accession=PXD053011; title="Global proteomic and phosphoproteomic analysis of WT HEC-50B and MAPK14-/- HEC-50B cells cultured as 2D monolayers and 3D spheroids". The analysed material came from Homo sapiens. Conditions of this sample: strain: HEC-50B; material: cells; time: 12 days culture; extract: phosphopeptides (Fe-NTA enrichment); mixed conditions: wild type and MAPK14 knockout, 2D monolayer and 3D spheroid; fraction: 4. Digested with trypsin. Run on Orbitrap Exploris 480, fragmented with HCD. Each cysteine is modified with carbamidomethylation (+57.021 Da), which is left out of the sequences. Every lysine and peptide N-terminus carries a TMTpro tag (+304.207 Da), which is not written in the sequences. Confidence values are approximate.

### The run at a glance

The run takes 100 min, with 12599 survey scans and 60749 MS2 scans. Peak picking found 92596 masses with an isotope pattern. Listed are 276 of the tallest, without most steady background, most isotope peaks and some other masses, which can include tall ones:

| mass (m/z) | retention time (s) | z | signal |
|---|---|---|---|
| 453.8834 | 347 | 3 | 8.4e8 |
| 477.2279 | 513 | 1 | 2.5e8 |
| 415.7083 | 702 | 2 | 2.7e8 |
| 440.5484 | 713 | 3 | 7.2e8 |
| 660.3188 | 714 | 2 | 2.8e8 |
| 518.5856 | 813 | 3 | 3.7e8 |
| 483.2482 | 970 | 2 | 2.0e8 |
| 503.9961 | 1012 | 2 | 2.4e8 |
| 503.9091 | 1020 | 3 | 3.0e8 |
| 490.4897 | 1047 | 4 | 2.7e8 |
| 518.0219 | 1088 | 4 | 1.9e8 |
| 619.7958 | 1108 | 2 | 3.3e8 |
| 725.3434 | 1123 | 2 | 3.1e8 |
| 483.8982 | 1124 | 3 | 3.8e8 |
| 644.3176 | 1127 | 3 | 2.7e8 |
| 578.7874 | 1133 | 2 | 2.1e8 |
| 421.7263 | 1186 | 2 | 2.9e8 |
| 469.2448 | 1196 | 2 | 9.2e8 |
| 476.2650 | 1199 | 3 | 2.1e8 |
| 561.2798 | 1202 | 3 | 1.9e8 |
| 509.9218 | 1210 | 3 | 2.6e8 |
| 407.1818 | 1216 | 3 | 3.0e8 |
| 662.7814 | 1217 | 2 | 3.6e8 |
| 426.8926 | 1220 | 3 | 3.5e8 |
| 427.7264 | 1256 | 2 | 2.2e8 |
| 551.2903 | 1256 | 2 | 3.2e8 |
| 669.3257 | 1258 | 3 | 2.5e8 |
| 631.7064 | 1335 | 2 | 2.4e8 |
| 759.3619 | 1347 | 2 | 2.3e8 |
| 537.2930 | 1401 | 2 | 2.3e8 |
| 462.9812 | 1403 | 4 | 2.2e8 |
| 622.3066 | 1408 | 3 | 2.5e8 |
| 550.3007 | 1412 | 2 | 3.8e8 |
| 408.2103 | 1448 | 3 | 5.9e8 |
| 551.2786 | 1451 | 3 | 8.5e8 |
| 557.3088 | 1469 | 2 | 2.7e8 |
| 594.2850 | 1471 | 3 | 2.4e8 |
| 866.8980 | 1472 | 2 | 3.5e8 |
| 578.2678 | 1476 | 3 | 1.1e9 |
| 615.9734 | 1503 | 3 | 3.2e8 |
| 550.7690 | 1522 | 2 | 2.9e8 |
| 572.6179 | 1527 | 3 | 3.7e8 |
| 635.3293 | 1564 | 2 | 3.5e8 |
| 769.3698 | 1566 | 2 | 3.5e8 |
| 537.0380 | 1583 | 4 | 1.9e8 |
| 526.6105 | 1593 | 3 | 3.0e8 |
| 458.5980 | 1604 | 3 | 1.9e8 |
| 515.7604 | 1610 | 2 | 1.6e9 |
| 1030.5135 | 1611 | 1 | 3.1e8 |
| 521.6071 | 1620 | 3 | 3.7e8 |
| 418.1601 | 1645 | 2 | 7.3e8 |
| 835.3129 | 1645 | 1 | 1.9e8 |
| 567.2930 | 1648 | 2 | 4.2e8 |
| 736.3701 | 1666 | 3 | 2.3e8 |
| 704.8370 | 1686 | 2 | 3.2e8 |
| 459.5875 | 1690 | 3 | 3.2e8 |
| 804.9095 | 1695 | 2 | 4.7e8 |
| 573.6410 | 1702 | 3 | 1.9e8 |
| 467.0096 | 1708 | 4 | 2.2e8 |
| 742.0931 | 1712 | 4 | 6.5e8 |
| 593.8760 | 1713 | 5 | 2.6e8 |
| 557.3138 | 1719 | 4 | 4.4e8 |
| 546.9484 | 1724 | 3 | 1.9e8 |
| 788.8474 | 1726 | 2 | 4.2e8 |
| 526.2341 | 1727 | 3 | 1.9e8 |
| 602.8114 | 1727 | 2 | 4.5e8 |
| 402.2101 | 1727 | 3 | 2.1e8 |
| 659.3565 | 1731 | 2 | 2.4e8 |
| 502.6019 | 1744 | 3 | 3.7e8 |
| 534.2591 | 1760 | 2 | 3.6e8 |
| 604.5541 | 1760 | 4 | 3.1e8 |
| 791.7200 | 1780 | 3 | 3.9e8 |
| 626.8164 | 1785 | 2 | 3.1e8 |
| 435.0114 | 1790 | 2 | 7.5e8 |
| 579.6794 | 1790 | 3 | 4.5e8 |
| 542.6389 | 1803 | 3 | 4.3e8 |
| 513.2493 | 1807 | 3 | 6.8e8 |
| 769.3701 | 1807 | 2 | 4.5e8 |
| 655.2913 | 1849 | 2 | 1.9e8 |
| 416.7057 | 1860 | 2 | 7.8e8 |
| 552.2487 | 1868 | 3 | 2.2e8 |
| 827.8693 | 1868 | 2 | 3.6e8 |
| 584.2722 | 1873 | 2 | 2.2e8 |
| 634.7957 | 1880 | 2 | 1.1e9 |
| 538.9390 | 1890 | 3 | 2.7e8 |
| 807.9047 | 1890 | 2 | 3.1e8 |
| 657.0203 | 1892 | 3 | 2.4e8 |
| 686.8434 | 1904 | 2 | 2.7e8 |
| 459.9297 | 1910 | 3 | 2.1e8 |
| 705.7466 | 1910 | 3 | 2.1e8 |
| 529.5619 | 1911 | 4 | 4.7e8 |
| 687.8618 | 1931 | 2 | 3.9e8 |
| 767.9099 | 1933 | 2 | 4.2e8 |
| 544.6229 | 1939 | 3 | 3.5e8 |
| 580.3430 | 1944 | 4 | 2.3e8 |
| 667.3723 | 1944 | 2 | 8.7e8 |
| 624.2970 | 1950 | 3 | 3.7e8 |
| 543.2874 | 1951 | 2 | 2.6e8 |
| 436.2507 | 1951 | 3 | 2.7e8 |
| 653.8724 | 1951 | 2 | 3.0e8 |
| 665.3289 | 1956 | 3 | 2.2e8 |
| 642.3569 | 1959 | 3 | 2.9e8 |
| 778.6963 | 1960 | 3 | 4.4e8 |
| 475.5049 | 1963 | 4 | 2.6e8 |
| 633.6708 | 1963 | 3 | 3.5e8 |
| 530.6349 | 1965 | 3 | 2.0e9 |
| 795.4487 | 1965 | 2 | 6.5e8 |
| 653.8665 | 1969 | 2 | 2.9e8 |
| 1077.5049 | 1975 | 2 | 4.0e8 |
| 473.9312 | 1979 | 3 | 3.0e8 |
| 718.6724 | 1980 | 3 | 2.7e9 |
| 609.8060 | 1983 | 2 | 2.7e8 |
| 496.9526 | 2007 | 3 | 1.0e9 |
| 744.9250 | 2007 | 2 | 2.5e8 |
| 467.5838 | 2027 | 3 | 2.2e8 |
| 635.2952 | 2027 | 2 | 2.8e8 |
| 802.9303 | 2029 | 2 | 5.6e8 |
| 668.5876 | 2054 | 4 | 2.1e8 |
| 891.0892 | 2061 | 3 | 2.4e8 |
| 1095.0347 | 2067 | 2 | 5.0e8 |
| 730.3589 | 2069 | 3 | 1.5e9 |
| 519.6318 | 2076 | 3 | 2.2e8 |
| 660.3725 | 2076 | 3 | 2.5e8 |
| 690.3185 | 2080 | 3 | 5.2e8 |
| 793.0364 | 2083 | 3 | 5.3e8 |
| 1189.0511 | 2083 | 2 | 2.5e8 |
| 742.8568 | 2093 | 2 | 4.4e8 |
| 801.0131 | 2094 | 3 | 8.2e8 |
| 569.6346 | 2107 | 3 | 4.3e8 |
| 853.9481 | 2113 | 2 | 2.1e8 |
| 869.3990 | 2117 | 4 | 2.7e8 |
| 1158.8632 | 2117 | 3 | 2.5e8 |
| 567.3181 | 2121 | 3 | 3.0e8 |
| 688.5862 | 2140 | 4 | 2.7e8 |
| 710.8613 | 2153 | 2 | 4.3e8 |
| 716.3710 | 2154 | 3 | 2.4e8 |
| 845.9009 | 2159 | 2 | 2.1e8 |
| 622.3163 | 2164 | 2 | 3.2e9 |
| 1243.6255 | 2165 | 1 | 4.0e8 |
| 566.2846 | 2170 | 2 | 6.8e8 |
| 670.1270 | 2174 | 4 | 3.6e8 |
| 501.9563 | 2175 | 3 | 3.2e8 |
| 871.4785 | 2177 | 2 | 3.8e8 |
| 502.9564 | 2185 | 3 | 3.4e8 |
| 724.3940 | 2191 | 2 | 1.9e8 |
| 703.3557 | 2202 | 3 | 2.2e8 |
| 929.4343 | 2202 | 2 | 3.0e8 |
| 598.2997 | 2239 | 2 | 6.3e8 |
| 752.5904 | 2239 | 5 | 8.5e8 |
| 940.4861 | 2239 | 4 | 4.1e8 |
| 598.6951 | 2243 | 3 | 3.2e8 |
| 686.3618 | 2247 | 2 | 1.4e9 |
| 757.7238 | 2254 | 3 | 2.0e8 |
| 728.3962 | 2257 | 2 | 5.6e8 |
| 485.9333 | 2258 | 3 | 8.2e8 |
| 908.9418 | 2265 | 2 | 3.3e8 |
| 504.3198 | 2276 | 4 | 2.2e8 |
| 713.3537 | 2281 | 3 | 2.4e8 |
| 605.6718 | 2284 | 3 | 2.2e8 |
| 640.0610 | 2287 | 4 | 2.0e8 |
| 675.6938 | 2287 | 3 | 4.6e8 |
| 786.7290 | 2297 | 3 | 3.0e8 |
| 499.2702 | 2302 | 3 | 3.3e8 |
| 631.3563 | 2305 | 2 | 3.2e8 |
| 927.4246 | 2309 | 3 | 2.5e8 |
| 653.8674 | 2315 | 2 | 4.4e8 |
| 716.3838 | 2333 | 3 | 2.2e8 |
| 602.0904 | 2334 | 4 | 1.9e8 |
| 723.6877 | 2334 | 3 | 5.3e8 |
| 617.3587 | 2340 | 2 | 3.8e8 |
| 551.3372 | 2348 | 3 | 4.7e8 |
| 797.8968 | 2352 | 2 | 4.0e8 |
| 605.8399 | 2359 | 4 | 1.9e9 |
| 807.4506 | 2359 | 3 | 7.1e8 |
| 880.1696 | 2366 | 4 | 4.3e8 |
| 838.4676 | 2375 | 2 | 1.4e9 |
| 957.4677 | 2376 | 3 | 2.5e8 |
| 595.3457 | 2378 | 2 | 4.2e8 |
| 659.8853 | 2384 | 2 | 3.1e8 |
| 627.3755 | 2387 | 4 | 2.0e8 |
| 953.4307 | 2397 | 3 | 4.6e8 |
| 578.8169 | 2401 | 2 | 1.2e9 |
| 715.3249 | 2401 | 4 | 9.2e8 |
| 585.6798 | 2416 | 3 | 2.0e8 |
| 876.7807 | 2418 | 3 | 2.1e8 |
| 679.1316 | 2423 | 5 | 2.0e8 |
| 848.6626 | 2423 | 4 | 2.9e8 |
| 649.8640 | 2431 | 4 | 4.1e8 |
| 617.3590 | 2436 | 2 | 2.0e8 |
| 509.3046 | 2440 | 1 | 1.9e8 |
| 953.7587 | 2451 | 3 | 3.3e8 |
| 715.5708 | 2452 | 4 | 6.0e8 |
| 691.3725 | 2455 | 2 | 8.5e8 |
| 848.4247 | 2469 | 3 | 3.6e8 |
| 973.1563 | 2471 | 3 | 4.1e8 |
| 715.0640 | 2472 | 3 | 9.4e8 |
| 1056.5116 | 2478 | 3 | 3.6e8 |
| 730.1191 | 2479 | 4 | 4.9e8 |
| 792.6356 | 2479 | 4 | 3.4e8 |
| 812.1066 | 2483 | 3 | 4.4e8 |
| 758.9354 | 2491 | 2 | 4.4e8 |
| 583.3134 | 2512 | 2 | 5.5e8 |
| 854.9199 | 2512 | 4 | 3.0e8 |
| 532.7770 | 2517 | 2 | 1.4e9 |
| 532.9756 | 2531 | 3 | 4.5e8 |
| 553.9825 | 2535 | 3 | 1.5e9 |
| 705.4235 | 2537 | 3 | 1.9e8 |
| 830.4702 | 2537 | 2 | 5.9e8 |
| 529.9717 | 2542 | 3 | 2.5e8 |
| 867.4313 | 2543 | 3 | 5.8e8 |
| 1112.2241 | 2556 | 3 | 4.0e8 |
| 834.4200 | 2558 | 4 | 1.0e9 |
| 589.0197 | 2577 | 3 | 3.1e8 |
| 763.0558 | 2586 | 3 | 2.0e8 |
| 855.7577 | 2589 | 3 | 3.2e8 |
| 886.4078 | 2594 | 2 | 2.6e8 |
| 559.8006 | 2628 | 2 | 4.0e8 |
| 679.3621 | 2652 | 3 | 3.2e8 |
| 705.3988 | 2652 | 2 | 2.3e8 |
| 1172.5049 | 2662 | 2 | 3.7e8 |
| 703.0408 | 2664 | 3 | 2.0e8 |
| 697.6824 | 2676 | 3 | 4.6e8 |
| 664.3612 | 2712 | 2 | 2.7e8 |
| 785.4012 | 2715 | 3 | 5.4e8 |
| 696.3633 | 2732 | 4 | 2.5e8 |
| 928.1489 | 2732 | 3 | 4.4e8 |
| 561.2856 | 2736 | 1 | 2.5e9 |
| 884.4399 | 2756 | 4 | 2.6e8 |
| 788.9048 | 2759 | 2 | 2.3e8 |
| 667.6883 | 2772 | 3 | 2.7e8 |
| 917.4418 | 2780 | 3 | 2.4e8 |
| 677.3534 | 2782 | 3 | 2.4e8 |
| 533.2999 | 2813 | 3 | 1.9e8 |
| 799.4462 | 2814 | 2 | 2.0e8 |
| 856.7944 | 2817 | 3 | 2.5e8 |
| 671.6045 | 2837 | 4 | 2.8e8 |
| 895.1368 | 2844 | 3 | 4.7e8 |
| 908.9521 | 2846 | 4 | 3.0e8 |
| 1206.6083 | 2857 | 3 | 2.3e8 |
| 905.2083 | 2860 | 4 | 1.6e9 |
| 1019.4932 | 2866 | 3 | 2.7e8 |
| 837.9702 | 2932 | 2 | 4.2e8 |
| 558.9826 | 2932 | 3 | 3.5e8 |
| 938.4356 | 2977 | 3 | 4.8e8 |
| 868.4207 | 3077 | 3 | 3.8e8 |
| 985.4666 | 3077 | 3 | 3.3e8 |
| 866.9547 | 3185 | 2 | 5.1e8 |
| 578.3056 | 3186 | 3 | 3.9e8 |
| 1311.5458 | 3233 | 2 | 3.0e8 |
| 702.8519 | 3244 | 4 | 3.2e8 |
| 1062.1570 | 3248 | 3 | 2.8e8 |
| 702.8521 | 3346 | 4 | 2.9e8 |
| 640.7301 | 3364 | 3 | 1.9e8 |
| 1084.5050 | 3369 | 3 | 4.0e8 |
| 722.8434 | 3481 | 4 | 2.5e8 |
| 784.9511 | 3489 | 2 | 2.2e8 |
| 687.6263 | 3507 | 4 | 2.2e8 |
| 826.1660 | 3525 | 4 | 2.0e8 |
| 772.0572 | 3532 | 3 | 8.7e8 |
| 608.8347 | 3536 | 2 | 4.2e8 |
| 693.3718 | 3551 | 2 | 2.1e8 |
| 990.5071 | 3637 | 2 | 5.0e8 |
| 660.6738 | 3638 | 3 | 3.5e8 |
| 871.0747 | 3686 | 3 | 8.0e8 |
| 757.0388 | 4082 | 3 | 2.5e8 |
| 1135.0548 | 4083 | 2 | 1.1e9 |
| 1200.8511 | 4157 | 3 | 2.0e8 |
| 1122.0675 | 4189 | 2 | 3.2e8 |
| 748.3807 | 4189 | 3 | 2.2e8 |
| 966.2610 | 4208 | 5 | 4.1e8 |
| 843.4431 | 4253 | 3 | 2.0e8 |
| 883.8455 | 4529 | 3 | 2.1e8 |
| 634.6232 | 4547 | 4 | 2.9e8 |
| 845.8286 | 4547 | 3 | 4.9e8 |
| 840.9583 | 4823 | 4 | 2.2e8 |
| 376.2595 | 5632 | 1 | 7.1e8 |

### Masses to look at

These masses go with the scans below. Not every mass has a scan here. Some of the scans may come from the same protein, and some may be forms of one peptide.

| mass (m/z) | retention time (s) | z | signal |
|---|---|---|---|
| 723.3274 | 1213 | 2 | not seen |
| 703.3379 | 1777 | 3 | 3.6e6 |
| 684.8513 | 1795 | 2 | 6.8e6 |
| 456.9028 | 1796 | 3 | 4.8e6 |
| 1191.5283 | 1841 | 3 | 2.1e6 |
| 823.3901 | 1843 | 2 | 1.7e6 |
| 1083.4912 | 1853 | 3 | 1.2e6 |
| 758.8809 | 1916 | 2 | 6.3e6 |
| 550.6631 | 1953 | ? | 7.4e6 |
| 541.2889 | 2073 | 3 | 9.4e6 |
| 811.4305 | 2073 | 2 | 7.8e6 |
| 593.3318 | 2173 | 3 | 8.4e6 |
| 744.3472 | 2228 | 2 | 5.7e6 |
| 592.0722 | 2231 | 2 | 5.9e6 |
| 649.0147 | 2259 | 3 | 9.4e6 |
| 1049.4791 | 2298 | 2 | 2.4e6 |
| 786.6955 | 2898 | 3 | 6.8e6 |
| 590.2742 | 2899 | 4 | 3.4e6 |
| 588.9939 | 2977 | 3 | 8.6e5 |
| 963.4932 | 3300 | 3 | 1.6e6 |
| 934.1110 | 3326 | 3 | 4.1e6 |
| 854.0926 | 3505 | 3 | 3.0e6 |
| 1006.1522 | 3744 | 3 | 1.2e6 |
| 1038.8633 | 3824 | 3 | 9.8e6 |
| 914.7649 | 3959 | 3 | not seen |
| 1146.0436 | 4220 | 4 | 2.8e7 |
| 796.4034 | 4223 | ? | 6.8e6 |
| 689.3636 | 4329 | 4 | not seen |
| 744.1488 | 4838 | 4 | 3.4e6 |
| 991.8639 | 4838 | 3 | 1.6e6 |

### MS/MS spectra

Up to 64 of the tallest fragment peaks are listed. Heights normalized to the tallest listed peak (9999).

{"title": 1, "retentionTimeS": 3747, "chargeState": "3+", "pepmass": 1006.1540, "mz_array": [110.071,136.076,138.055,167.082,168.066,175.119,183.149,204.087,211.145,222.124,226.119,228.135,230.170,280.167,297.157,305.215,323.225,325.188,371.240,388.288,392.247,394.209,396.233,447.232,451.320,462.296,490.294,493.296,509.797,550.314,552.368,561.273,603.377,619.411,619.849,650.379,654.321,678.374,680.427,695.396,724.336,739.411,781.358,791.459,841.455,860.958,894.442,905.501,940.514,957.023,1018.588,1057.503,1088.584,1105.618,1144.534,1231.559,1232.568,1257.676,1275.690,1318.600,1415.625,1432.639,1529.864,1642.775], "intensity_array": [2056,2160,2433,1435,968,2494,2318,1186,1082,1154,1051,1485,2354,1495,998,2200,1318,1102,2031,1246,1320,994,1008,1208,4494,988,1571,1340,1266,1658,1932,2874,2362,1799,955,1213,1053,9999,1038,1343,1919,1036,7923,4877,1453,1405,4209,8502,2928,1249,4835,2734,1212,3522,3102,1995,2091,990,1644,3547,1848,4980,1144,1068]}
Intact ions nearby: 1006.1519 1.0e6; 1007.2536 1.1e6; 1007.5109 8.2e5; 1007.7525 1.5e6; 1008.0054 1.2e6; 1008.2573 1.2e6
Peptide call: STGQLNLSTS(ph)PINSSSYLGYNSNAR via the M+1 peak
Certainty: probable, 95%
Source protein: Protein furry homolog-like (FRYL, O94915)
Assigned peaks:
175.119: y1
447.232: y4
561.273: y5
724.336: y6
781.358: y7
894.442: y8
1057.503: y9
1144.534: y10
1231.559: y11
1318.600: y12
1432.639: y13
1642.775: y15
392.247: b1
493.296: b2
550.314: b3
678.374: b4
791.459: b5
905.501: b6
1018.588: b7
1105.618: b8
1415.625: y13-17
1088.584: b8-17
1275.690: b10-98
650.379: a4
183.149: int. PI-28
211.145: int. PI
228.135: int. LN
325.188: int. PIN
136.076: Y immonium
305.215: tag ion
1232.568: y11+i

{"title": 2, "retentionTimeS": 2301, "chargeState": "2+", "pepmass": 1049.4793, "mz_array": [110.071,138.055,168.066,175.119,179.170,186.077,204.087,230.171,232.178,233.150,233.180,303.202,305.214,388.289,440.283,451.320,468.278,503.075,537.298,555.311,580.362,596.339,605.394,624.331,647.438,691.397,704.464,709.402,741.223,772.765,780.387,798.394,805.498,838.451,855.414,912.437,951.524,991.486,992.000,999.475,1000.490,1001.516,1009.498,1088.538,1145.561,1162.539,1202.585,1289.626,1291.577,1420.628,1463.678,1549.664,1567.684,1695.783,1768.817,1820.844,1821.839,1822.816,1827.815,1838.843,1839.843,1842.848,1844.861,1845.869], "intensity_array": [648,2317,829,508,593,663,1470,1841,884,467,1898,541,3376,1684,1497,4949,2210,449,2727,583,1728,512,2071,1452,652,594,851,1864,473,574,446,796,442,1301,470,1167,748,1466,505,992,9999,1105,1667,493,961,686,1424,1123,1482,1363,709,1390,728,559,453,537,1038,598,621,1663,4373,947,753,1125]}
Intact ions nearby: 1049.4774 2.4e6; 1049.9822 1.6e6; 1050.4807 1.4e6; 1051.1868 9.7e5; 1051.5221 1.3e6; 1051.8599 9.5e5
Peptide call: YSS(ph)SSGGSYEEEK
Certainty: uncertain, 40%
Alternatives: YS(ph)SSSGGSYEEEK [outside chance, 35%]; YSSS(ph)SGGSYEEEK [outside chance, 20%]
Source protein: Protein furry homolog-like (FRYL, O94915)
Assigned peaks for the first candidate:
451.320: y1
580.362: y2
709.402: y3
838.451: y4
1001.516: y5
1088.538: y6
1145.561: y7
1202.585: y8
1289.626: y9
468.278: b1
555.311: b2
691.397: y3-18
537.298: b2-18
624.331: b3-98
798.394: b5-98
855.414: b6-98
912.437: b7-98
999.475: b8-98
1162.539: b9-98
1291.577: b10-98
1420.628: b11-98
1549.664: b12-98
440.283: a1
1000.490: precursor-98(2+)
305.214: tag ion

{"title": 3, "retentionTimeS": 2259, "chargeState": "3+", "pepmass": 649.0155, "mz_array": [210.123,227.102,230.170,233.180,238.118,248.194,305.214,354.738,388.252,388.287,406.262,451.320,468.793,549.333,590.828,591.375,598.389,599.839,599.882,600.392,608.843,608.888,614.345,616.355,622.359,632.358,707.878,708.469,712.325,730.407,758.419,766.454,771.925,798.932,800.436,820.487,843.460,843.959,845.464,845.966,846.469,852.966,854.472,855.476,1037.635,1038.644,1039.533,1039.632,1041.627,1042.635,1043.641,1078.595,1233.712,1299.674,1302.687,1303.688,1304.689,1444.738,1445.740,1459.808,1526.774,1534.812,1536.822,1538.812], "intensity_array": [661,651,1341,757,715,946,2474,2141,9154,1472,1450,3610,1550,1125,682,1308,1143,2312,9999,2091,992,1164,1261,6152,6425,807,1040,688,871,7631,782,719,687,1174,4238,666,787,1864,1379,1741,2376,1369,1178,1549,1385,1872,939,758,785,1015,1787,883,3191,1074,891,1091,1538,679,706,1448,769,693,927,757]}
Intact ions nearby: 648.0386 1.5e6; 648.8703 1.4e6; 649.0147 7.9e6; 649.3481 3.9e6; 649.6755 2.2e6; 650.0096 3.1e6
Peptide call: TRS(ph)LS(ph)SLREK
Certainty: uncertain, 45%
Alternatives: TRS(ph)LSS(ph)LREK [outside chance, 20%]; T(ph)RSLS(ph)SLREK [outside chance, 5%]
Source protein: Protein furry homolog-like (FRYL, O94915), if the peptide is right
Assigned peaks for the first candidate:
451.320: y1
468.793: y5(2+)
608.843: y7(2+)
406.262: b1
599.839: y7-18(2+)
712.325: b3-17
616.355: precursor-98(3+)
305.214: tag ion

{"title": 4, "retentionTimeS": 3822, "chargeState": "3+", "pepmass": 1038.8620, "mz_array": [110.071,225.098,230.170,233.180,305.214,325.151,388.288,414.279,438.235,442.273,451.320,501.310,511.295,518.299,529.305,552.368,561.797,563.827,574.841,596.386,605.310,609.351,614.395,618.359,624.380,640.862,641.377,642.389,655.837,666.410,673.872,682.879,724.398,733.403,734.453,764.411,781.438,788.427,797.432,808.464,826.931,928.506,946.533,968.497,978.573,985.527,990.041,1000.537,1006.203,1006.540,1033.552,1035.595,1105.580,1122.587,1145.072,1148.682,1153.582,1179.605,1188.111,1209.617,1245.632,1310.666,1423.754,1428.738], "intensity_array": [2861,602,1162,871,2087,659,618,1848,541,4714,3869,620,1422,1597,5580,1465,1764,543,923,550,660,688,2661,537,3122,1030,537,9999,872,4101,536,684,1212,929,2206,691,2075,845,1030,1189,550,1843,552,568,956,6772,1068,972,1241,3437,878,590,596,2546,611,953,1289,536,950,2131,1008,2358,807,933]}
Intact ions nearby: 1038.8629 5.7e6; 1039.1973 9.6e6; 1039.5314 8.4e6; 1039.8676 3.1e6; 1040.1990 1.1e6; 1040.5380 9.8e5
Peptide call: HSLPS(ph)GLGLSETQITSHGFDNTK
Certainty: secure, 99%
Source protein: Arfaptin-1 (ARFIP1, P53367)
Assigned peaks:
451.320: y1
552.368: y2
666.410: y3
781.438: y4
928.506: y5
985.527: y6
1122.587: y7
561.797: y7(2+)
1209.617: y8
605.310: y8(2+)
1310.666: y9
655.837: y9(2+)
1423.754: y10
826.931: y12(2+)
442.273: b1
529.305: b2
642.389: b3
764.411: y4-17
968.497: y6-17
1188.111: y20-98(2+)
511.295: b2-18
624.380: b3-18
808.464: b5-98
978.573: b7-98
1035.595: b8-98
518.299: b8-98(2+)
1148.682: b9-98
574.841: b9-98(2+)
618.359: b10-98(2+)
682.879: b11-98(2+)
733.403: b12-98(2+)
797.432: b13-98(2+)
414.279: a1
501.310: a2
614.395: a3
1006.203: precursor-98(3+)
225.098: int. SH
110.071: H immonium
305.214: tag ion
1006.540: precursor-98(3+)+i

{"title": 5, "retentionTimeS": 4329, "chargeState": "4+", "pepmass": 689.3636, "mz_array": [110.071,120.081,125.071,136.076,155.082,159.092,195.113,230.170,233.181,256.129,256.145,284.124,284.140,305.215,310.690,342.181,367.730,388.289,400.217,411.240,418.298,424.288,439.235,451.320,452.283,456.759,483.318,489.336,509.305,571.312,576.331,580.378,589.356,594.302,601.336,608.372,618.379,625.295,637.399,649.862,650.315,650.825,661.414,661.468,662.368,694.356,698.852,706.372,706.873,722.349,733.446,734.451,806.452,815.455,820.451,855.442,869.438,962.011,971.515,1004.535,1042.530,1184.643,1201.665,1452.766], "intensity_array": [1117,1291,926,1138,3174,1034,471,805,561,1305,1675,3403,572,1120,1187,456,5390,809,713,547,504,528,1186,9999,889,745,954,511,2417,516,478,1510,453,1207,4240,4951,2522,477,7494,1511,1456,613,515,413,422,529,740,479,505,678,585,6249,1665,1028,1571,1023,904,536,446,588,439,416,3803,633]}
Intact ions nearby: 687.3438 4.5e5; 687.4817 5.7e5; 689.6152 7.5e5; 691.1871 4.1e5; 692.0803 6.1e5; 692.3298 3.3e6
Peptide call: FGVPAEGRT(ph)PPPFPGEPWK
Certainty: secure, 99%
Source protein: Heat shock protein beta-8 (HSPB8, Q9UJY1)
Assigned peaks:
451.320: y1
637.399: y2
734.451: y3
367.730: y3(2+)
452.283: b1
509.305: b2
608.372: b3
698.852: b10(2+)
869.438: b13(2+)
310.690: y2-17(2+)
1201.665: b9-98
601.336: b9-98(2+)
649.862: b10-98(2+)
820.451: b13-98(2+)
962.011: b16-98(2+)
424.288: a1
580.378: a3
155.082: int. PG
195.113: int. PP
256.145: int. PW-28
284.124: int. PGE
284.140: int. PW
342.181: int. PPF
439.235: int. PPPF
625.295: int. PPFPGE
120.081: F immonium
159.092: W immonium
305.215: tag ion

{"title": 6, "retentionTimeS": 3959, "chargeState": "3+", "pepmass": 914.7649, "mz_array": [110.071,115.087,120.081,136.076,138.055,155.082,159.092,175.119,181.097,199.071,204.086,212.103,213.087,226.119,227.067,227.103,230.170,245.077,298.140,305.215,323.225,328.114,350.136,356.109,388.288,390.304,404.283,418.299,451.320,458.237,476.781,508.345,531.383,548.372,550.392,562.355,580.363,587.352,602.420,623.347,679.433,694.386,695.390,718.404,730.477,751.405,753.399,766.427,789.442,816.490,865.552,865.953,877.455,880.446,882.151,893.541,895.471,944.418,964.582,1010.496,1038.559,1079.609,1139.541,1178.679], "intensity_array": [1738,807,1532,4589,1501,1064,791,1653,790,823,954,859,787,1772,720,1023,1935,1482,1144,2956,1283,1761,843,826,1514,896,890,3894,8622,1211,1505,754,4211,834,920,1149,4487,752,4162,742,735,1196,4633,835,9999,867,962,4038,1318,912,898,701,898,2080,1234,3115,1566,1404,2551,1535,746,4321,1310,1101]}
Peptide call: LLAQYADVT(ph)DEEDEADEK
Certainty: secure, 99%
Source protein: Coiled-coil domain-containing protein 43 (CCDC43, Q96MW1)
Assigned peaks:
451.320: y1
580.363: y2
695.390: y3
766.427: y4
895.471: y5
1010.496: y6
1139.541: y7
418.299: b1
531.383: b2
602.420: b3
730.477: b4
893.541: b5
964.582: b6
1079.609: b7
1178.679: b8
562.355: y2-18
877.455: y5-18
390.304: a1
865.552: a5
227.067: int. DE-18
245.077: int. DE
350.136: int. YAD
136.076: Y immonium
305.215: tag ion

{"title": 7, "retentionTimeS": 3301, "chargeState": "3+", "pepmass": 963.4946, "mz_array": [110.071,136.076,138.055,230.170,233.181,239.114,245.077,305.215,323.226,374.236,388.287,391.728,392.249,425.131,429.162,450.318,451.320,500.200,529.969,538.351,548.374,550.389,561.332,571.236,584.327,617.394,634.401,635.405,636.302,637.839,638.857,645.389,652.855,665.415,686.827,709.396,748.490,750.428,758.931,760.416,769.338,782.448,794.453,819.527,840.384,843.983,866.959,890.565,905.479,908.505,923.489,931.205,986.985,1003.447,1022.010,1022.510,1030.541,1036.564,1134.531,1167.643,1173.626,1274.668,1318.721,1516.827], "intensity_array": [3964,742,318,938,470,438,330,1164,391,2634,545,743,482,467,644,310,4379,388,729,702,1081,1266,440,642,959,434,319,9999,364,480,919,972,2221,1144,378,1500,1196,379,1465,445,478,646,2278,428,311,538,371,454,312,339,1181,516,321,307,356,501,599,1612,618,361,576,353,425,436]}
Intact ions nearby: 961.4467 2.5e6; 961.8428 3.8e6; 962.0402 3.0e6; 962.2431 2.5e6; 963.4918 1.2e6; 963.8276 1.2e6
Peptide call: SPS(ph)TTYLHTPTPSEDAAIPSK
Certainty: uncertain, 40%
Alternatives: S(ph)PSTTYLHTPTPSEDAAIPSK [uncertain, 40%]; SPST(ph)TYLHTPTPSEDAAIPSK [outside chance, 15%]; SPSTT(ph)YLHTPTPSEDAAIPSK [outside chance, 5%]
Source protein: Chromatin assembly factor 1 subunit A (CHAF1A, Q13111)
Assigned peaks for the first candidate:
451.320: y1
538.351: y2
635.405: y3
748.490: y4
819.527: y5
890.565: y6
1318.721: y10
1516.827: y12
392.249: b1
1134.531: b7
636.302: b8(2+)
686.827: b9(2+)
617.394: y3-18
760.416: b5-98
840.384: b5-18
923.489: b6-98
1003.447: b6-18
1036.564: b7-98
1173.626: b8-98
1274.668: b9-98
637.839: b9-98(2+)
1022.010: b17-98(2+)
239.114: int. HT
245.077: int. ED
429.162: int. PSED
500.200: int. PSEDA
571.236: int. PSEDAA
110.071: H immonium
136.076: Y immonium
305.215: tag ion
1022.510: b17-98(2+)+i

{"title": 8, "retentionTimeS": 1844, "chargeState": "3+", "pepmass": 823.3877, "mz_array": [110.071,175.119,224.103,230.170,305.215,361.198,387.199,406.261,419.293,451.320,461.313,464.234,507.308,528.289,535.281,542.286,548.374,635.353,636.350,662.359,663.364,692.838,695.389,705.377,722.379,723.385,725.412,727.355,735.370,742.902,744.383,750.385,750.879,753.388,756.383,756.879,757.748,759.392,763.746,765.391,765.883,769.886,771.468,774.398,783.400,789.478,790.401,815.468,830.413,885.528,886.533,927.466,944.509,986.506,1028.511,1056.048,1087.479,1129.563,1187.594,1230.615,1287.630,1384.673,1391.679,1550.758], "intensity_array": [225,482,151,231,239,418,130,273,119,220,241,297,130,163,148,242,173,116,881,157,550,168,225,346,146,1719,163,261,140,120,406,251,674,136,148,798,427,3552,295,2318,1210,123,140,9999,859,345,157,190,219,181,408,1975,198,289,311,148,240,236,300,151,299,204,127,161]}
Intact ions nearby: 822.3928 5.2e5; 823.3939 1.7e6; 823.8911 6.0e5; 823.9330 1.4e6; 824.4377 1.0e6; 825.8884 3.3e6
Peptide call: TTESPPS(ph)PGTTTPGHTTATSR
Certainty: probable, 90%
Source protein: Mucin-5B (MUC5B, Q9HC84)
Assigned peaks:
175.119: y1
535.281: y5
387.199: y7(2+)
830.413: y8
927.466: y9
464.234: y9(2+)
1028.511: y10
1129.563: y11
1230.615: y12
1287.630: y13
1384.673: y14
692.838: y14(2+)
406.261: b1
507.308: b2
636.350: b3
723.385: b4
727.355: y15-98(2+)
1550.758: y16-98
705.377: b4-18
986.506: b7-98
695.389: a4
110.071: H immonium
305.215: tag ion

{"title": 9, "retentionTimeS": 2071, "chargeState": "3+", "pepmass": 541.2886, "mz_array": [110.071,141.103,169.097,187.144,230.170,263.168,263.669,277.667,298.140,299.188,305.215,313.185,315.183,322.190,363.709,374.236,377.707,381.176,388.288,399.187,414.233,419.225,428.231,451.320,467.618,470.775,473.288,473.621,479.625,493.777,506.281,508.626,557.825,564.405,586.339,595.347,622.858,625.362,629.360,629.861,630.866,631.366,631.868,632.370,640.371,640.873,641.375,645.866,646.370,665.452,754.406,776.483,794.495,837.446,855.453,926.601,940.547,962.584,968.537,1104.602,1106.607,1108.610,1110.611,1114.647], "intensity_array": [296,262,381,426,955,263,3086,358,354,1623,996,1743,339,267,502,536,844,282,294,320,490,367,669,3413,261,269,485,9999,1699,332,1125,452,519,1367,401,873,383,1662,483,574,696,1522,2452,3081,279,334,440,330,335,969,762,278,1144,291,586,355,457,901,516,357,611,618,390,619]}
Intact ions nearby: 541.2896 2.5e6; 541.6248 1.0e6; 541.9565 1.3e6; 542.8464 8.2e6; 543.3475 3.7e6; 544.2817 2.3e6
Peptide call: APT(ph)IEQM(ox)K
Certainty: probable, 90%
Source protein: Mitogen-activated protein kinase 1 (MAPK1, P28482)
Assigned peaks:
451.320: y1
363.709: y3(2+)
855.453: y4
428.231: y4(2+)
968.537: y5
837.446: y4-18
419.225: y4-18(2+)
508.626: precursor-98(3+)
305.215: tag ion

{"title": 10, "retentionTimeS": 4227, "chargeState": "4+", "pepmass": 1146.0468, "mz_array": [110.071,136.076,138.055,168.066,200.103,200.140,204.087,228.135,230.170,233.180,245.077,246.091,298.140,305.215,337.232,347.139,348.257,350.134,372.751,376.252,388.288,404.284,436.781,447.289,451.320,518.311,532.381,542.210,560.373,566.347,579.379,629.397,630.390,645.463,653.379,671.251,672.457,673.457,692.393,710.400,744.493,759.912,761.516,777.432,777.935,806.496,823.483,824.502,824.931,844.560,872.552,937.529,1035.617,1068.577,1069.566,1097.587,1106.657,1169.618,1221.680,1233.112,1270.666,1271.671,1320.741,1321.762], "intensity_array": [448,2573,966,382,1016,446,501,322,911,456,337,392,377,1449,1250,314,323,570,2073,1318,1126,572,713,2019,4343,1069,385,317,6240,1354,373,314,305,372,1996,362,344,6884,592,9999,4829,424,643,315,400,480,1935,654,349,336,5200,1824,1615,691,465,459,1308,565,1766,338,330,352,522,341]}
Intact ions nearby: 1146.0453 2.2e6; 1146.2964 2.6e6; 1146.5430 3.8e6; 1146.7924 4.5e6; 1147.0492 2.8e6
Peptide call: AALLAQYADVT(ph)DEEDEADEKDDSGATTMNIGSDK
Certainty: favoured, 65%
Alternatives: AALLAQYADVTDEEDEADEKDDS(ph)GATTMNIGSDK [outside chance, 30%]
Source protein: Coiled-coil domain-containing protein 43 (CCDC43, Q96MW1)
Assigned peaks for the first candidate:
451.320: y1
566.347: y2
653.379: y3
710.400: y4
823.483: y5
937.529: y6
1068.577: y7
1169.618: y8
1270.666: y9
376.252: b1
447.289: b2
560.373: b3
673.457: b4
744.493: b5
872.552: b6
1035.617: b7
1106.657: b8
1221.680: b9
1320.741: b10
692.393: y4-18
348.257: a1
532.381: a3
645.463: a4
844.560: a6
200.103: int. AQ
200.140: int. NI-28
228.135: int. NI
245.077: int. DE
246.091: int. MN
347.139: int. TMN
350.134: int. YAD
136.076: Y immonium
305.215: tag ion
1271.671: y9+i

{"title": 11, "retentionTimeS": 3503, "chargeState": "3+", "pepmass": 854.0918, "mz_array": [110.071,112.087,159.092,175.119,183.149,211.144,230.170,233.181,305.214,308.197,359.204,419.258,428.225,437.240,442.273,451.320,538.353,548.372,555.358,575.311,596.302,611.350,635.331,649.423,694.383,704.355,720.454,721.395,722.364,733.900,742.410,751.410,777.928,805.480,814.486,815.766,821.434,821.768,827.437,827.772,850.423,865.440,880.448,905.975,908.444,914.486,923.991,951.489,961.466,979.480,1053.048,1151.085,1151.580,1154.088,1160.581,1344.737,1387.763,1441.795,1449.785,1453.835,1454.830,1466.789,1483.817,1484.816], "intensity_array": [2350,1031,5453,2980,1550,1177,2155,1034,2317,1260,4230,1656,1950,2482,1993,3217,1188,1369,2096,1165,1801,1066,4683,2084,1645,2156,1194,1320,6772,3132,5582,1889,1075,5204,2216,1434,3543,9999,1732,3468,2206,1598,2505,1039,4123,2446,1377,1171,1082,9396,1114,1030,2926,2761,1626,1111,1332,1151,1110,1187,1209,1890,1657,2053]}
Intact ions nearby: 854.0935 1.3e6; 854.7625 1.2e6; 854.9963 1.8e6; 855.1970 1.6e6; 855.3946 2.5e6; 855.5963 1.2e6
Peptide call: NTDSWAPPLEIVNHRS(ph)PSR
Certainty: secure, 98%
Source protein: Ribonuclease 3 (DROSHA, Q9NRR4)
Assigned peaks:
175.119: y1
359.204: y3
419.258: b1
635.331: b3
722.364: b4
908.444: b5
979.480: b6
428.225: y4-98
1483.817: y13-98
742.410: y13-98(2+)
777.928: y14-98(2+)
914.486: y16-98(2+)
704.355: b4-18
961.466: b6-18
880.448: a5
951.489: a6
821.434: precursor-98(3+)
183.149: int. PL-28
211.144: int. PL
308.197: int. PPL
437.240: int. PPLE
110.071: H immonium
112.087: R-17 immonium
159.092: W immonium
305.214: tag ion
821.768: precursor-98(3+)+i
1484.816: y13-98+i

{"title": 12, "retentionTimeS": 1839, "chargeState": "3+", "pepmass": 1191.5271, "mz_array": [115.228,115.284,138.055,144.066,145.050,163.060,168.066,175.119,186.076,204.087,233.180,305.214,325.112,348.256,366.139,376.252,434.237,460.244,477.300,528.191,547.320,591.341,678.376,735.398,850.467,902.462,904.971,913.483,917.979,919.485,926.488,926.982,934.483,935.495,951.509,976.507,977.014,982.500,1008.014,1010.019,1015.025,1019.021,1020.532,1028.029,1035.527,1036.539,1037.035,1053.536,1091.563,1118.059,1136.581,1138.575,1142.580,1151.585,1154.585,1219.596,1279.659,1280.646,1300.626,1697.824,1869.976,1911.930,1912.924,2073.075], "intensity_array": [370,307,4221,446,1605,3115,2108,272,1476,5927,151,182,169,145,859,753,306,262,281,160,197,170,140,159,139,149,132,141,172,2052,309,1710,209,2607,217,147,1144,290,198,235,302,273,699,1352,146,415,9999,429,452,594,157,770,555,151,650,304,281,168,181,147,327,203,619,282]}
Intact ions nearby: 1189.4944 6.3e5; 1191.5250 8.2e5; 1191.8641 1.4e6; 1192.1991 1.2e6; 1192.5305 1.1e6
Peptide call: ATN(HexNAc2Hex8)STATPSSTLGTTR
Certainty: probable, 90%
Source protein: Mucin-5B (MUC5B, Q9HC84)
Assigned peaks:
175.119: y1
434.237: y4
547.320: y5
735.398: y7
919.485: y9
460.244: y9(2+)
1020.532: y10
1091.563: y11
1279.659: y13
376.252: b1
477.300: b2
591.341: b3
678.376: b4
850.467: b6
951.509: b7
902.462: y9-17
934.483: b7-17
348.256: a1
138.055: ox HexNAc fragment
144.066: ox HexNAc fragment
168.066: ox HexNAc-2H2O
186.076: ox HexNAc-H2O
204.087: ox HexNAc
366.139: ox HexHexNAc
528.191: ox Hex2HexNAc
935.495: Y0(2+)
1037.035: Y1(2+)
1138.575: Y2(2+)
1219.596: Y3(2+)
1300.626: Y4(2+)
1869.976: Y0
2073.075: Y1
305.214: tag ion

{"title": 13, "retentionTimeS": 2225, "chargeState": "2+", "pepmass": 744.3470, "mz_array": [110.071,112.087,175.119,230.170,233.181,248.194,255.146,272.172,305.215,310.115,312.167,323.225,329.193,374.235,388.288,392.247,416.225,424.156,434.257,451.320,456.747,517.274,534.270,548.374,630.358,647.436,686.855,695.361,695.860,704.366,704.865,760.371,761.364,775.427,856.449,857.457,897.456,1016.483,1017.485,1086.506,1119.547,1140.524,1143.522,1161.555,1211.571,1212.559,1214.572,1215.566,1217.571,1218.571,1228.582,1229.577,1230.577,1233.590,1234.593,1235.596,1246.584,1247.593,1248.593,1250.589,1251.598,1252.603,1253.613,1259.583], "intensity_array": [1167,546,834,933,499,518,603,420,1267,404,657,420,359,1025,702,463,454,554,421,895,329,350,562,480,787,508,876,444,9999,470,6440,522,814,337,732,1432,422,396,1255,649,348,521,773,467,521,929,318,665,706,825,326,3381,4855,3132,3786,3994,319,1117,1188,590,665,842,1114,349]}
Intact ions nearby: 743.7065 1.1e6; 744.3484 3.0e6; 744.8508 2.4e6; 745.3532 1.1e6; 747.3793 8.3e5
Peptide call: S(ph)CPELTSGPR
Certainty: probable, 90%
Source protein: Chromatin assembly factor 1 subunit A (CHAF1A, Q13111)
Assigned peaks:
175.119: y1
272.172: y2
329.193: y3
416.225: y4
517.274: y5
630.358: y6
856.449: y8
1016.483: y9
255.146: y2-17
312.167: y3-17
534.270: b2-98
695.361: precursor-98(2+)
112.087: R-17 immonium
305.215: tag ion

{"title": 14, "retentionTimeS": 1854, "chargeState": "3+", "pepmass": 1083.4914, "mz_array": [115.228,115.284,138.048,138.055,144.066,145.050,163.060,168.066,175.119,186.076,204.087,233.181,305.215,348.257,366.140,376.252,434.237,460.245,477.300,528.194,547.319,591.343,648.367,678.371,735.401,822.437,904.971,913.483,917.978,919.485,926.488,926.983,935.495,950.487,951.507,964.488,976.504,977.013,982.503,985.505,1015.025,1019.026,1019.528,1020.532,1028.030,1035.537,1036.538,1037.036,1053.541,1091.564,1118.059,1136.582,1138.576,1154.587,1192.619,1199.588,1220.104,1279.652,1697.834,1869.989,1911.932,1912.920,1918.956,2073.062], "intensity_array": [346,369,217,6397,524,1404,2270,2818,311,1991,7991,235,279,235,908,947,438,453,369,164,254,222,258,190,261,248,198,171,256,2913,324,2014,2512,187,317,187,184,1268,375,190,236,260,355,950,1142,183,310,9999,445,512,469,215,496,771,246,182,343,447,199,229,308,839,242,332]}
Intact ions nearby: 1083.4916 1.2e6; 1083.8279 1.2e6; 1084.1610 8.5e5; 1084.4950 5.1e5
Peptide call: ATN(HexNAc2Hex6)STATPSSTLGTTR
Certainty: probable, 90%
Source protein: Mucin-5B (MUC5B, Q9HC84)
Assigned peaks:
175.119: y1
434.237: y4
547.319: y5
648.367: y6
735.401: y7
822.437: y8
919.485: y9
460.245: y9(2+)
1020.532: y10
1091.564: y11
1192.619: y12
1279.652: y13
376.252: b1
477.300: b2
591.343: b3
678.371: b4
951.507: b7
348.257: a1
138.055: ox HexNAc fragment
144.066: ox HexNAc fragment
168.066: ox HexNAc-2H2O
186.076: ox HexNAc-H2O
204.087: ox HexNAc
366.140: ox HexHexNAc
528.194: ox Hex2HexNAc
935.495: Y0(2+)
1037.036: Y1(2+)
1138.576: Y2(2+)
1869.989: Y0
2073.062: Y1
305.215: tag ion

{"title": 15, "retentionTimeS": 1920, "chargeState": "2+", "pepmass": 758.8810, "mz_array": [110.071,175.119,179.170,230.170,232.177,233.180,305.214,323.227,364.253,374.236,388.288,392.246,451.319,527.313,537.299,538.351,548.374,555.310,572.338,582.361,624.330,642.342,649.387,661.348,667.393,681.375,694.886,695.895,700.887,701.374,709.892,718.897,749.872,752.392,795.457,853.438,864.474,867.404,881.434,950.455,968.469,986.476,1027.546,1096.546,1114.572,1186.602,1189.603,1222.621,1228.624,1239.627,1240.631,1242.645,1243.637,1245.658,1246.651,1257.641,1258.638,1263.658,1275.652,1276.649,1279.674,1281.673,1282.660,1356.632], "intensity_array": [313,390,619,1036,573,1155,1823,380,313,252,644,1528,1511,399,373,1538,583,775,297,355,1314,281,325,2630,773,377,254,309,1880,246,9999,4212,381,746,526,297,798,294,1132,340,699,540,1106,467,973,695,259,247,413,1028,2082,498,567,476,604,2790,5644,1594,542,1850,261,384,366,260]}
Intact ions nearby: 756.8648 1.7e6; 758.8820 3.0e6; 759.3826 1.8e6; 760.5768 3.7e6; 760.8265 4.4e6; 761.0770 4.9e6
Peptide call: SYS(ph)QESK
Certainty: secure, 99%
Source protein: G-rich sequence factor 1 (GRSF1, Q12849)
Assigned peaks:
451.319: y1
538.351: y2
667.393: y3
795.457: y4
392.246: b1
555.310: b2
649.387: y3-18
864.474: y5-98
1027.546: y6-98
537.299: b2-18
624.330: b3-98
752.392: b4-98
881.434: b5-98
968.469: b6-98
364.253: a1
527.313: a2
709.892: precursor-98(2+)
749.872: precursor-18(2+)
305.214: tag ion

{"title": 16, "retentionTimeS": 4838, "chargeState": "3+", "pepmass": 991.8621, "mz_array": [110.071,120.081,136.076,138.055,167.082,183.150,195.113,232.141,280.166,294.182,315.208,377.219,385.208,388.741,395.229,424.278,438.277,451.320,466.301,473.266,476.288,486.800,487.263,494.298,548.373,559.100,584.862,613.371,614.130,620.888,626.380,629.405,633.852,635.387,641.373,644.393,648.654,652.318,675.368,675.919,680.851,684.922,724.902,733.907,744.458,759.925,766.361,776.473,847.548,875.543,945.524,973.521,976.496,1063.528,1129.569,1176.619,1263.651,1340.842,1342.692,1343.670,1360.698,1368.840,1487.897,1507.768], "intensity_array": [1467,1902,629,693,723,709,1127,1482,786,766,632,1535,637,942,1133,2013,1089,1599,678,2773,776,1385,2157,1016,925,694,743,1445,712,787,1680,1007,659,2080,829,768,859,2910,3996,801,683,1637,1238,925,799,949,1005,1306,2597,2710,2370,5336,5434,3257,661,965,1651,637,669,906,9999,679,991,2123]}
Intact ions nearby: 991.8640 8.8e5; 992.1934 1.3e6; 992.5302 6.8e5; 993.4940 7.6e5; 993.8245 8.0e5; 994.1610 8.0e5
Peptide call: RVS(ph)FVPPVTVFPSLSPLNPAHN(deam)GR
Certainty: probable, 90%
Source protein: Mucin-5B (MUC5B, Q9HC84)
Assigned peaks:
232.141: y2
652.318: y6
766.361: y7
976.496: y9
1063.528: y10
1176.619: y11
1263.651: y12
1360.698: y13
680.851: y13(2+)
1507.768: y14
973.521: b5
487.263: b5(2+)
633.852: b8(2+)
733.907: b10(2+)
1342.692: y13-18
1343.670: y13-17
629.405: b3-98
315.208: b3-98(2+)
776.473: b4-98
388.741: b4-98(2+)
875.543: b5-98
438.277: b5-98(2+)
486.800: b6-98(2+)
584.862: b8-98(2+)
635.387: b9-98(2+)
675.368: b9-18(2+)
1368.840: b10-98
684.922: b10-98(2+)
724.902: b10-18(2+)
945.524: a5
195.113: int. PP
294.182: int. VPP
385.208: int. PSLS
395.229: int. PPVT
494.298: int. PPVTV
110.071: H immonium
120.081: F immonium

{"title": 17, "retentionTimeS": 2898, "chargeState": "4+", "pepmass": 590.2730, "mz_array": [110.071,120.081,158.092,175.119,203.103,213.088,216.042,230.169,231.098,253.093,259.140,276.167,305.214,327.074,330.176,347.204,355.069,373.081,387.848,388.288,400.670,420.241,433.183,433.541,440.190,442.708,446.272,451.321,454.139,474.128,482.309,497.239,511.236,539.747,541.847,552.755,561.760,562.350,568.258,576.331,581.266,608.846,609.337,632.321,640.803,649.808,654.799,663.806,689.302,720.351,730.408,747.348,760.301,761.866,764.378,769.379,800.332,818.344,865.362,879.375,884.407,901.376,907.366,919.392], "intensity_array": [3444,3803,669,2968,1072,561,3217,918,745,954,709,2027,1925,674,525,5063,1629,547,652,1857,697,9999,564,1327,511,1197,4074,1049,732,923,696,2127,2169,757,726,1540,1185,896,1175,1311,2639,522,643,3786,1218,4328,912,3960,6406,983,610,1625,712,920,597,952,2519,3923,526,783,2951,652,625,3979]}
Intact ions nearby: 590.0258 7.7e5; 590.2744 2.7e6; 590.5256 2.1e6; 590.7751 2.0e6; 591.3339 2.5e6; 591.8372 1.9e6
Peptide call: DPDHDHTGFLTEY(ph)VATR
Certainty: secure, 99%
Source protein: Mitogen-activated protein kinase 1 (MAPK1, P28482)
Assigned peaks:
175.119: y1
276.167: y2
347.204: y3
446.272: y4
689.302: y5
818.344: y6
919.392: y7
420.241: b1
632.321: b3
769.379: b4
884.407: b5
442.708: b5(2+)
511.236: b6(2+)
561.760: b7(2+)
663.806: b9(2+)
720.351: b10(2+)
158.092: y1-17
259.140: y2-17
330.176: y3-17
800.332: y6-18
400.670: y6-18(2+)
901.376: y7-18
552.755: b7-18(2+)
581.266: b8-18(2+)
654.799: b9-18(2+)
761.866: b11-18(2+)
203.103: int. TE-28
213.088: int. PD
231.098: int. TE
253.093: int. DH
355.069: int. EY(ph)-18
373.081: int. EY(ph)
474.128: int. TEY(ph)
110.071: H immonium
120.081: F immonium
216.042: Y(ph) immonium
305.214: tag ion

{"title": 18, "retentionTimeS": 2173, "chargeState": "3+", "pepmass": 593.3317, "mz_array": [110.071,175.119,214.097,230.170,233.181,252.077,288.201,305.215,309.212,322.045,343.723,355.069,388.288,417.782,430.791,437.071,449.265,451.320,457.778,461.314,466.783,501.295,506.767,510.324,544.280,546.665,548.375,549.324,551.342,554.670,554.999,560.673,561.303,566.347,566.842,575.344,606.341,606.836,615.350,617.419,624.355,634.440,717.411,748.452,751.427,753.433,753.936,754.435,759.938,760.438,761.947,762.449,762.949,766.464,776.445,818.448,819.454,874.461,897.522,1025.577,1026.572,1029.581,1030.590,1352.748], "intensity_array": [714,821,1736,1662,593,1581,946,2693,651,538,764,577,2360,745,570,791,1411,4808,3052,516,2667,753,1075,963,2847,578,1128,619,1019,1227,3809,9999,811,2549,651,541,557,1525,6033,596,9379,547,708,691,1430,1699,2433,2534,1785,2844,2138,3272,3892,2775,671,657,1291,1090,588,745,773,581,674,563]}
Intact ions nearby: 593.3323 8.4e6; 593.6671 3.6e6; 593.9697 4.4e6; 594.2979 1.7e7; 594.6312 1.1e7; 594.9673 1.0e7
Peptide call: RRS(ph)LDSIDK
Certainty: uncertain, 60%
Alternatives: RRS(ph)LDSLDK [outside chance, 35%]
Source protein: Protein furry homolog-like (FRYL, O94915) (or a close relative)
Assigned peaks for the first candidate:
451.320: y1
566.347: y2
766.464: y4
461.314: b1
617.419: b2
309.212: b2(2+)
506.767: b5(2+)
549.324: y2-17
748.452: y4-18
343.723: b3-98(2+)
457.778: b5-98(2+)
501.295: b6-98(2+)
615.350: b8-98(2+)
560.673: precursor-98(3+)
305.215: tag ion

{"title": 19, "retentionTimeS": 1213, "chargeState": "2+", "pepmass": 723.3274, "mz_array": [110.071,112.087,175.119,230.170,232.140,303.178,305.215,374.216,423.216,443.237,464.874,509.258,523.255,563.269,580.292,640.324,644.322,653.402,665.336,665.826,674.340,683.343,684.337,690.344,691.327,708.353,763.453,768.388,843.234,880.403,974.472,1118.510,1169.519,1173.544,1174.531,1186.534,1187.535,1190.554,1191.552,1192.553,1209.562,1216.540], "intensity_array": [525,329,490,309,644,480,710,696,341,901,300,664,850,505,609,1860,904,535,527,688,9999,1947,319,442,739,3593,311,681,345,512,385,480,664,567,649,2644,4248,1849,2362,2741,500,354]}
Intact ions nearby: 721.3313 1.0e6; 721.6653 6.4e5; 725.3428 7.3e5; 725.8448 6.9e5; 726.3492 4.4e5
Peptide call: YGDQHS(ph)AAGR
Certainty: secure, 99%
Source protein: Protein furry homolog-like (FRYL, O94915)
Assigned peaks:
175.119: y1
232.140: y2
303.178: y3
374.216: y4
640.324: b3
768.388: b4
443.237: y5-98
580.292: y6-98
708.353: y7-98
880.403: y9-98
974.472: b6-98
523.255: b7-98(2+)
1173.544: b9-98
674.340: precursor-98(2+)
110.071: H immonium
112.087: R-17 immonium
305.215: tag ion

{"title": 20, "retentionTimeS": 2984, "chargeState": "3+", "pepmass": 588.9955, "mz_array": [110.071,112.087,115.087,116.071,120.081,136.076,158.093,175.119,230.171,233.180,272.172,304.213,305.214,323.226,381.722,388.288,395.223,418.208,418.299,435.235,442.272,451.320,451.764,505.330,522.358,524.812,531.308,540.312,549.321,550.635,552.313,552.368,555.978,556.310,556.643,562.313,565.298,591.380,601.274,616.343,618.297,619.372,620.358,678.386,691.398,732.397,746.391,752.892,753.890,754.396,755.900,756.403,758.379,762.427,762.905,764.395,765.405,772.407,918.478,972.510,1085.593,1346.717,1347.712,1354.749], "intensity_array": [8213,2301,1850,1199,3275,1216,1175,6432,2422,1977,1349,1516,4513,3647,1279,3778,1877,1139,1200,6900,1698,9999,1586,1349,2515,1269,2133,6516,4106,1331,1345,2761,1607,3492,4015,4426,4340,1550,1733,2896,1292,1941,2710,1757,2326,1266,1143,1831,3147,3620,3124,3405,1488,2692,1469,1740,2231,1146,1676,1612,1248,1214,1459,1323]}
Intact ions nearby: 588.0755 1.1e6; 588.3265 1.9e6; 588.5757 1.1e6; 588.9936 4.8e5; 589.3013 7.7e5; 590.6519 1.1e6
Peptide call: no confident match

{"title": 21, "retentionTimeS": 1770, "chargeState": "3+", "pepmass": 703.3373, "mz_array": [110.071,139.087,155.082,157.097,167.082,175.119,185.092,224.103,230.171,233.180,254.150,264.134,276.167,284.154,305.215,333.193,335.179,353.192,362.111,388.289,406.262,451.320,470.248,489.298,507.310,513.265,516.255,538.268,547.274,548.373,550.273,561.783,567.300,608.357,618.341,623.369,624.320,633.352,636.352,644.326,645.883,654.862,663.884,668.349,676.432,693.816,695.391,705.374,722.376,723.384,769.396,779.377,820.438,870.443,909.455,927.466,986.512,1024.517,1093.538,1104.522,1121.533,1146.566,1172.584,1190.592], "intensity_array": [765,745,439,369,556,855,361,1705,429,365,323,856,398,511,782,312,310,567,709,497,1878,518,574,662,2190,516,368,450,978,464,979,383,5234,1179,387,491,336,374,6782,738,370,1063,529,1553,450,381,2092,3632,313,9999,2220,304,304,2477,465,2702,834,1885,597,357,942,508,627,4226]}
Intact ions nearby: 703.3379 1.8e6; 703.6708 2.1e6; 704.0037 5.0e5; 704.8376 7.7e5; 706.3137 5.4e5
Peptide call: TTESPPS(ph)PGTTTPGHTR
Certainty: secure, 99%
Source protein: Mucin-5B (MUC5B, Q9HC84)
Assigned peaks:
175.119: y1
276.167: y2
470.248: y4
567.300: y5
284.154: y5(2+)
668.349: y6
769.396: y7
870.443: y8
927.466: y9
1024.517: y10
406.262: b1
507.310: b2
636.352: b3
723.384: b4
820.438: b5
550.273: y5-17
909.455: y9-18
1093.538: y11-98
547.274: y11-98(2+)
1190.592: y12-98
644.326: y13-98(2+)
489.298: b2-18
618.341: b3-18
705.374: b4-18
986.512: b7-98
608.357: a3
695.391: a4
155.082: int. PG
157.097: int. SP-28
167.082: int. SP-18
185.092: int. SP
362.111: int. PPS(ph)
110.071: H immonium
305.215: tag ion

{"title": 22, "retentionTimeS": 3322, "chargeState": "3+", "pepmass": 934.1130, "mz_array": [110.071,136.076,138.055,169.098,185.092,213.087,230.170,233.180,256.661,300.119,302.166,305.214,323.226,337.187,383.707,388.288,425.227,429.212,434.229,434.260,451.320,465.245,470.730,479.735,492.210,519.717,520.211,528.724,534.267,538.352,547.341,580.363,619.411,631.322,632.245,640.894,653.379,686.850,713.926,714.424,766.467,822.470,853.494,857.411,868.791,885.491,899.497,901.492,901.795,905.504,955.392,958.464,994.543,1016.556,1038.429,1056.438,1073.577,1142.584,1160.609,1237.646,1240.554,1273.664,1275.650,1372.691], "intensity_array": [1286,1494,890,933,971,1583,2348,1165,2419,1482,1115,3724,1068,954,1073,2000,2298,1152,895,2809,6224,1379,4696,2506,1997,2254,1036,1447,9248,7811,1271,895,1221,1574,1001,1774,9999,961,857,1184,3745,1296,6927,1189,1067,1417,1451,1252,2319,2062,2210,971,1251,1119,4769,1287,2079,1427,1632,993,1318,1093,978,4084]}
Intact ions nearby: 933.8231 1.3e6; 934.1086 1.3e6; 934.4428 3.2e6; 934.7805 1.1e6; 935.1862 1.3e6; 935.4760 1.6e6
Peptide call: CS(ph)PPETLASTPDSGYSIDSK
Certainty: secure, 99%
Source protein: Protein furry homolog-like (FRYL, O94915)
Assigned peaks:
451.320: y1
538.352: y2
653.379: y3
766.467: y4
853.494: y5
1016.556: y6
1073.577: y7
1160.609: y8
1275.650: y9
1372.691: y10
686.850: y10(2+)
465.245: b1
632.245: b2
955.392: b5
1056.438: b6
1240.554: b8
534.267: b2-98
631.322: b3-98
857.411: b5-98
958.464: b6-98
1038.429: b6-18
1142.584: b8-98
185.092: int. PD-28
213.087: int. PD
300.119: int. PDS
136.076: Y immonium
305.214: tag ion

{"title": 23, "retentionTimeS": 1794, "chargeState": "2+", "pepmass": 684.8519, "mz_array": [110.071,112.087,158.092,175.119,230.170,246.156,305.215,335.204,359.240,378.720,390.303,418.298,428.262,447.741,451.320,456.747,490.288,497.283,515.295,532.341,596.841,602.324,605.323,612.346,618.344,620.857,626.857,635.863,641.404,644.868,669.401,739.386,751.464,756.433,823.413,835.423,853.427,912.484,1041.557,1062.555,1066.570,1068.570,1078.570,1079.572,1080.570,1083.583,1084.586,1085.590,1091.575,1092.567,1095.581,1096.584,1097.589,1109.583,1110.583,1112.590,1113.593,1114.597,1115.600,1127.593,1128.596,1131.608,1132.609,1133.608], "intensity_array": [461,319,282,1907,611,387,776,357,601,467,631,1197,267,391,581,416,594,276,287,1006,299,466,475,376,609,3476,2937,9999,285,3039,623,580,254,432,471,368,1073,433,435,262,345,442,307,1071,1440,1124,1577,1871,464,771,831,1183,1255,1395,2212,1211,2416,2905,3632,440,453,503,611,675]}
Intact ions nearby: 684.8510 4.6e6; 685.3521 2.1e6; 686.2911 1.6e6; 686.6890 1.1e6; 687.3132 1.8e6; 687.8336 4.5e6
Peptide call: INHSSS(ph)LAR
Certainty: probable, 90%
Alternatives: INHSS(ph)SLAR [outside chance, 5%]
Source protein: Protein furry homolog-like (FRYL, O94915)
Assigned peaks for the first candidate:
175.119: y1
246.156: y2
359.240: y3
418.298: b1
532.341: b2
669.401: b3
756.433: b4
378.720: b4(2+)
158.092: y1-17
428.262: y4-98
515.295: y5-98
602.324: y6-98
739.386: y7-98
853.427: y8-98
912.484: b6-98
456.747: b6-98(2+)
390.303: a1
641.404: a3
635.863: precursor-98(2+)
110.071: H immonium
112.087: R-17 immonium
305.215: tag ion

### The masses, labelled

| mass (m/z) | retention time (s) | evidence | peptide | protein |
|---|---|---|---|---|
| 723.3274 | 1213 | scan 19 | YGDQHS(ph)AAGR | FRYL |
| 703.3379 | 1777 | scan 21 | TTESPPS(ph)PGTTTPGHTR | MUC5B |
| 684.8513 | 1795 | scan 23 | INHSSS(ph)LAR (site uncertain) | FRYL |
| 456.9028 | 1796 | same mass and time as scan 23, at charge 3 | INHSSS(ph)LAR (site uncertain) | FRYL |
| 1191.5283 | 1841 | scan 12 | ATN(HexNAc2Hex8)STATPSSTLGTTR | MUC5B |
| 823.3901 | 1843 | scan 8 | TTESPPS(ph)PGTTTPGHTTATSR | MUC5B |
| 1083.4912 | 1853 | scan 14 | ATN(HexNAc2Hex6)STATPSSTLGTTR | MUC5B |
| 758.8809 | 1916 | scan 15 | SYS(ph)QESK | GRSF1 |
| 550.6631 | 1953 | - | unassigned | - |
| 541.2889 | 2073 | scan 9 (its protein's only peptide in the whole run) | APT(ph)IEQM(ox)K | MAPK1 (rests on one peptide) |
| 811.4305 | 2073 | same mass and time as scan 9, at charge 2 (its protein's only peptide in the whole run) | APT(ph)IEQM(ox)K | MAPK1 (rests on one peptide) |
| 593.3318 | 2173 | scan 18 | RRS(ph)LDSIDK (I or L uncertain) | FRYL (or a close relative) |
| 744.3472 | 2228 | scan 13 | S(ph)CPELTSGPR | CHAF1A |
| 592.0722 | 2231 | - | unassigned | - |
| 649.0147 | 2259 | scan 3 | TRS(ph)LS(ph)SLREK (only a guess) | FRYL, if the peptide is right |
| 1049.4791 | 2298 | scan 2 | YSS(ph)SSGGSYEEEK (site uncertain) | FRYL |
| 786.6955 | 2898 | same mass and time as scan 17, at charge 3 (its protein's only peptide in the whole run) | DPDHDHTGFLTEY(ph)VATR | MAPK1 (rests on one peptide) |
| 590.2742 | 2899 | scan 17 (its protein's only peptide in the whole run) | DPDHDHTGFLTEY(ph)VATR | MAPK1 (rests on one peptide) |
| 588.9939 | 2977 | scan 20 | unassigned | - |
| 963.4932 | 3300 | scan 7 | SPS(ph)TTYLHTPTPSEDAAIPSK (site uncertain) | CHAF1A |
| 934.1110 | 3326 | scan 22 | CS(ph)PPETLASTPDSGYSIDSK | FRYL |
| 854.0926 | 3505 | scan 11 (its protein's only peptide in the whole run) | NTDSWAPPLEIVNHRS(ph)PSR | DROSHA (rests on one peptide) |
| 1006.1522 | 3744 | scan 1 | STGQLNLSTS(ph)PINSSSYLGYNSNAR via the M+1 peak | FRYL |
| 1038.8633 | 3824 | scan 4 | HSLPS(ph)GLGLSETQITSHGFDNTK | ARFIP1 |
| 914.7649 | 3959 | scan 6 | LLAQYADVT(ph)DEEDEADEK | CCDC43 |
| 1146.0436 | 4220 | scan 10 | AALLAQYADVT(ph)DEEDEADEKDDSGATTMNIGSDK (site uncertain) | CCDC43 |
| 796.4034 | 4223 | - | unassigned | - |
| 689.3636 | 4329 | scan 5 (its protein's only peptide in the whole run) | FGVPAEGRT(ph)PPPFPGEPWK | HSPB8 (rests on one peptide) |
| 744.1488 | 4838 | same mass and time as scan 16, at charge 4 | RVS(ph)FVPPVTVFPSLSPLNPAHN(deam)GR | MUC5B |
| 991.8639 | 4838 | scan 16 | RVS(ph)FVPPVTVFPSLSPLNPAHN(deam)GR | MUC5B |

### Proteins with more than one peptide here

- Scans 1, 2, 18, 19, 22 and 23: 6 peptides of Protein furry homolog-like (FRYL, O94915). These scans cover residues 888-907, 1532-1544, 1914-1938, 1967-1975, 2309-2318 and 2452-2460 of its 3013 residues. 1 of the peptides could also come from a close relative. Scan 3 may belong here too.
- Scans 6 and 10: 2 peptides of Coiled-coil domain-containing protein 43 (CCDC43, Q96MW1). These scans cover residues 129-162 of its 224 residues.
- Scans 7 and 13: 2 peptides of Chromatin assembly factor 1 subunit A (CHAF1A, Q13111). These scans cover residues 206-215 and 775-795 of its 956 residues.
- Scans 8, 12, 14, 16 and 21: 4 peptides of Mucin-5B (MUC5B, Q9HC84). These scans cover residues 52-75, 2261-2281, 2818-2834 and 4802-4817 of its 5762 residues.
- Scans 9 and 17: 2 peptides of Mitogen-activated protein kinase 1 (MAPK1, P28482). These scans cover residues 92-99 and 175-191 of its 360 residues.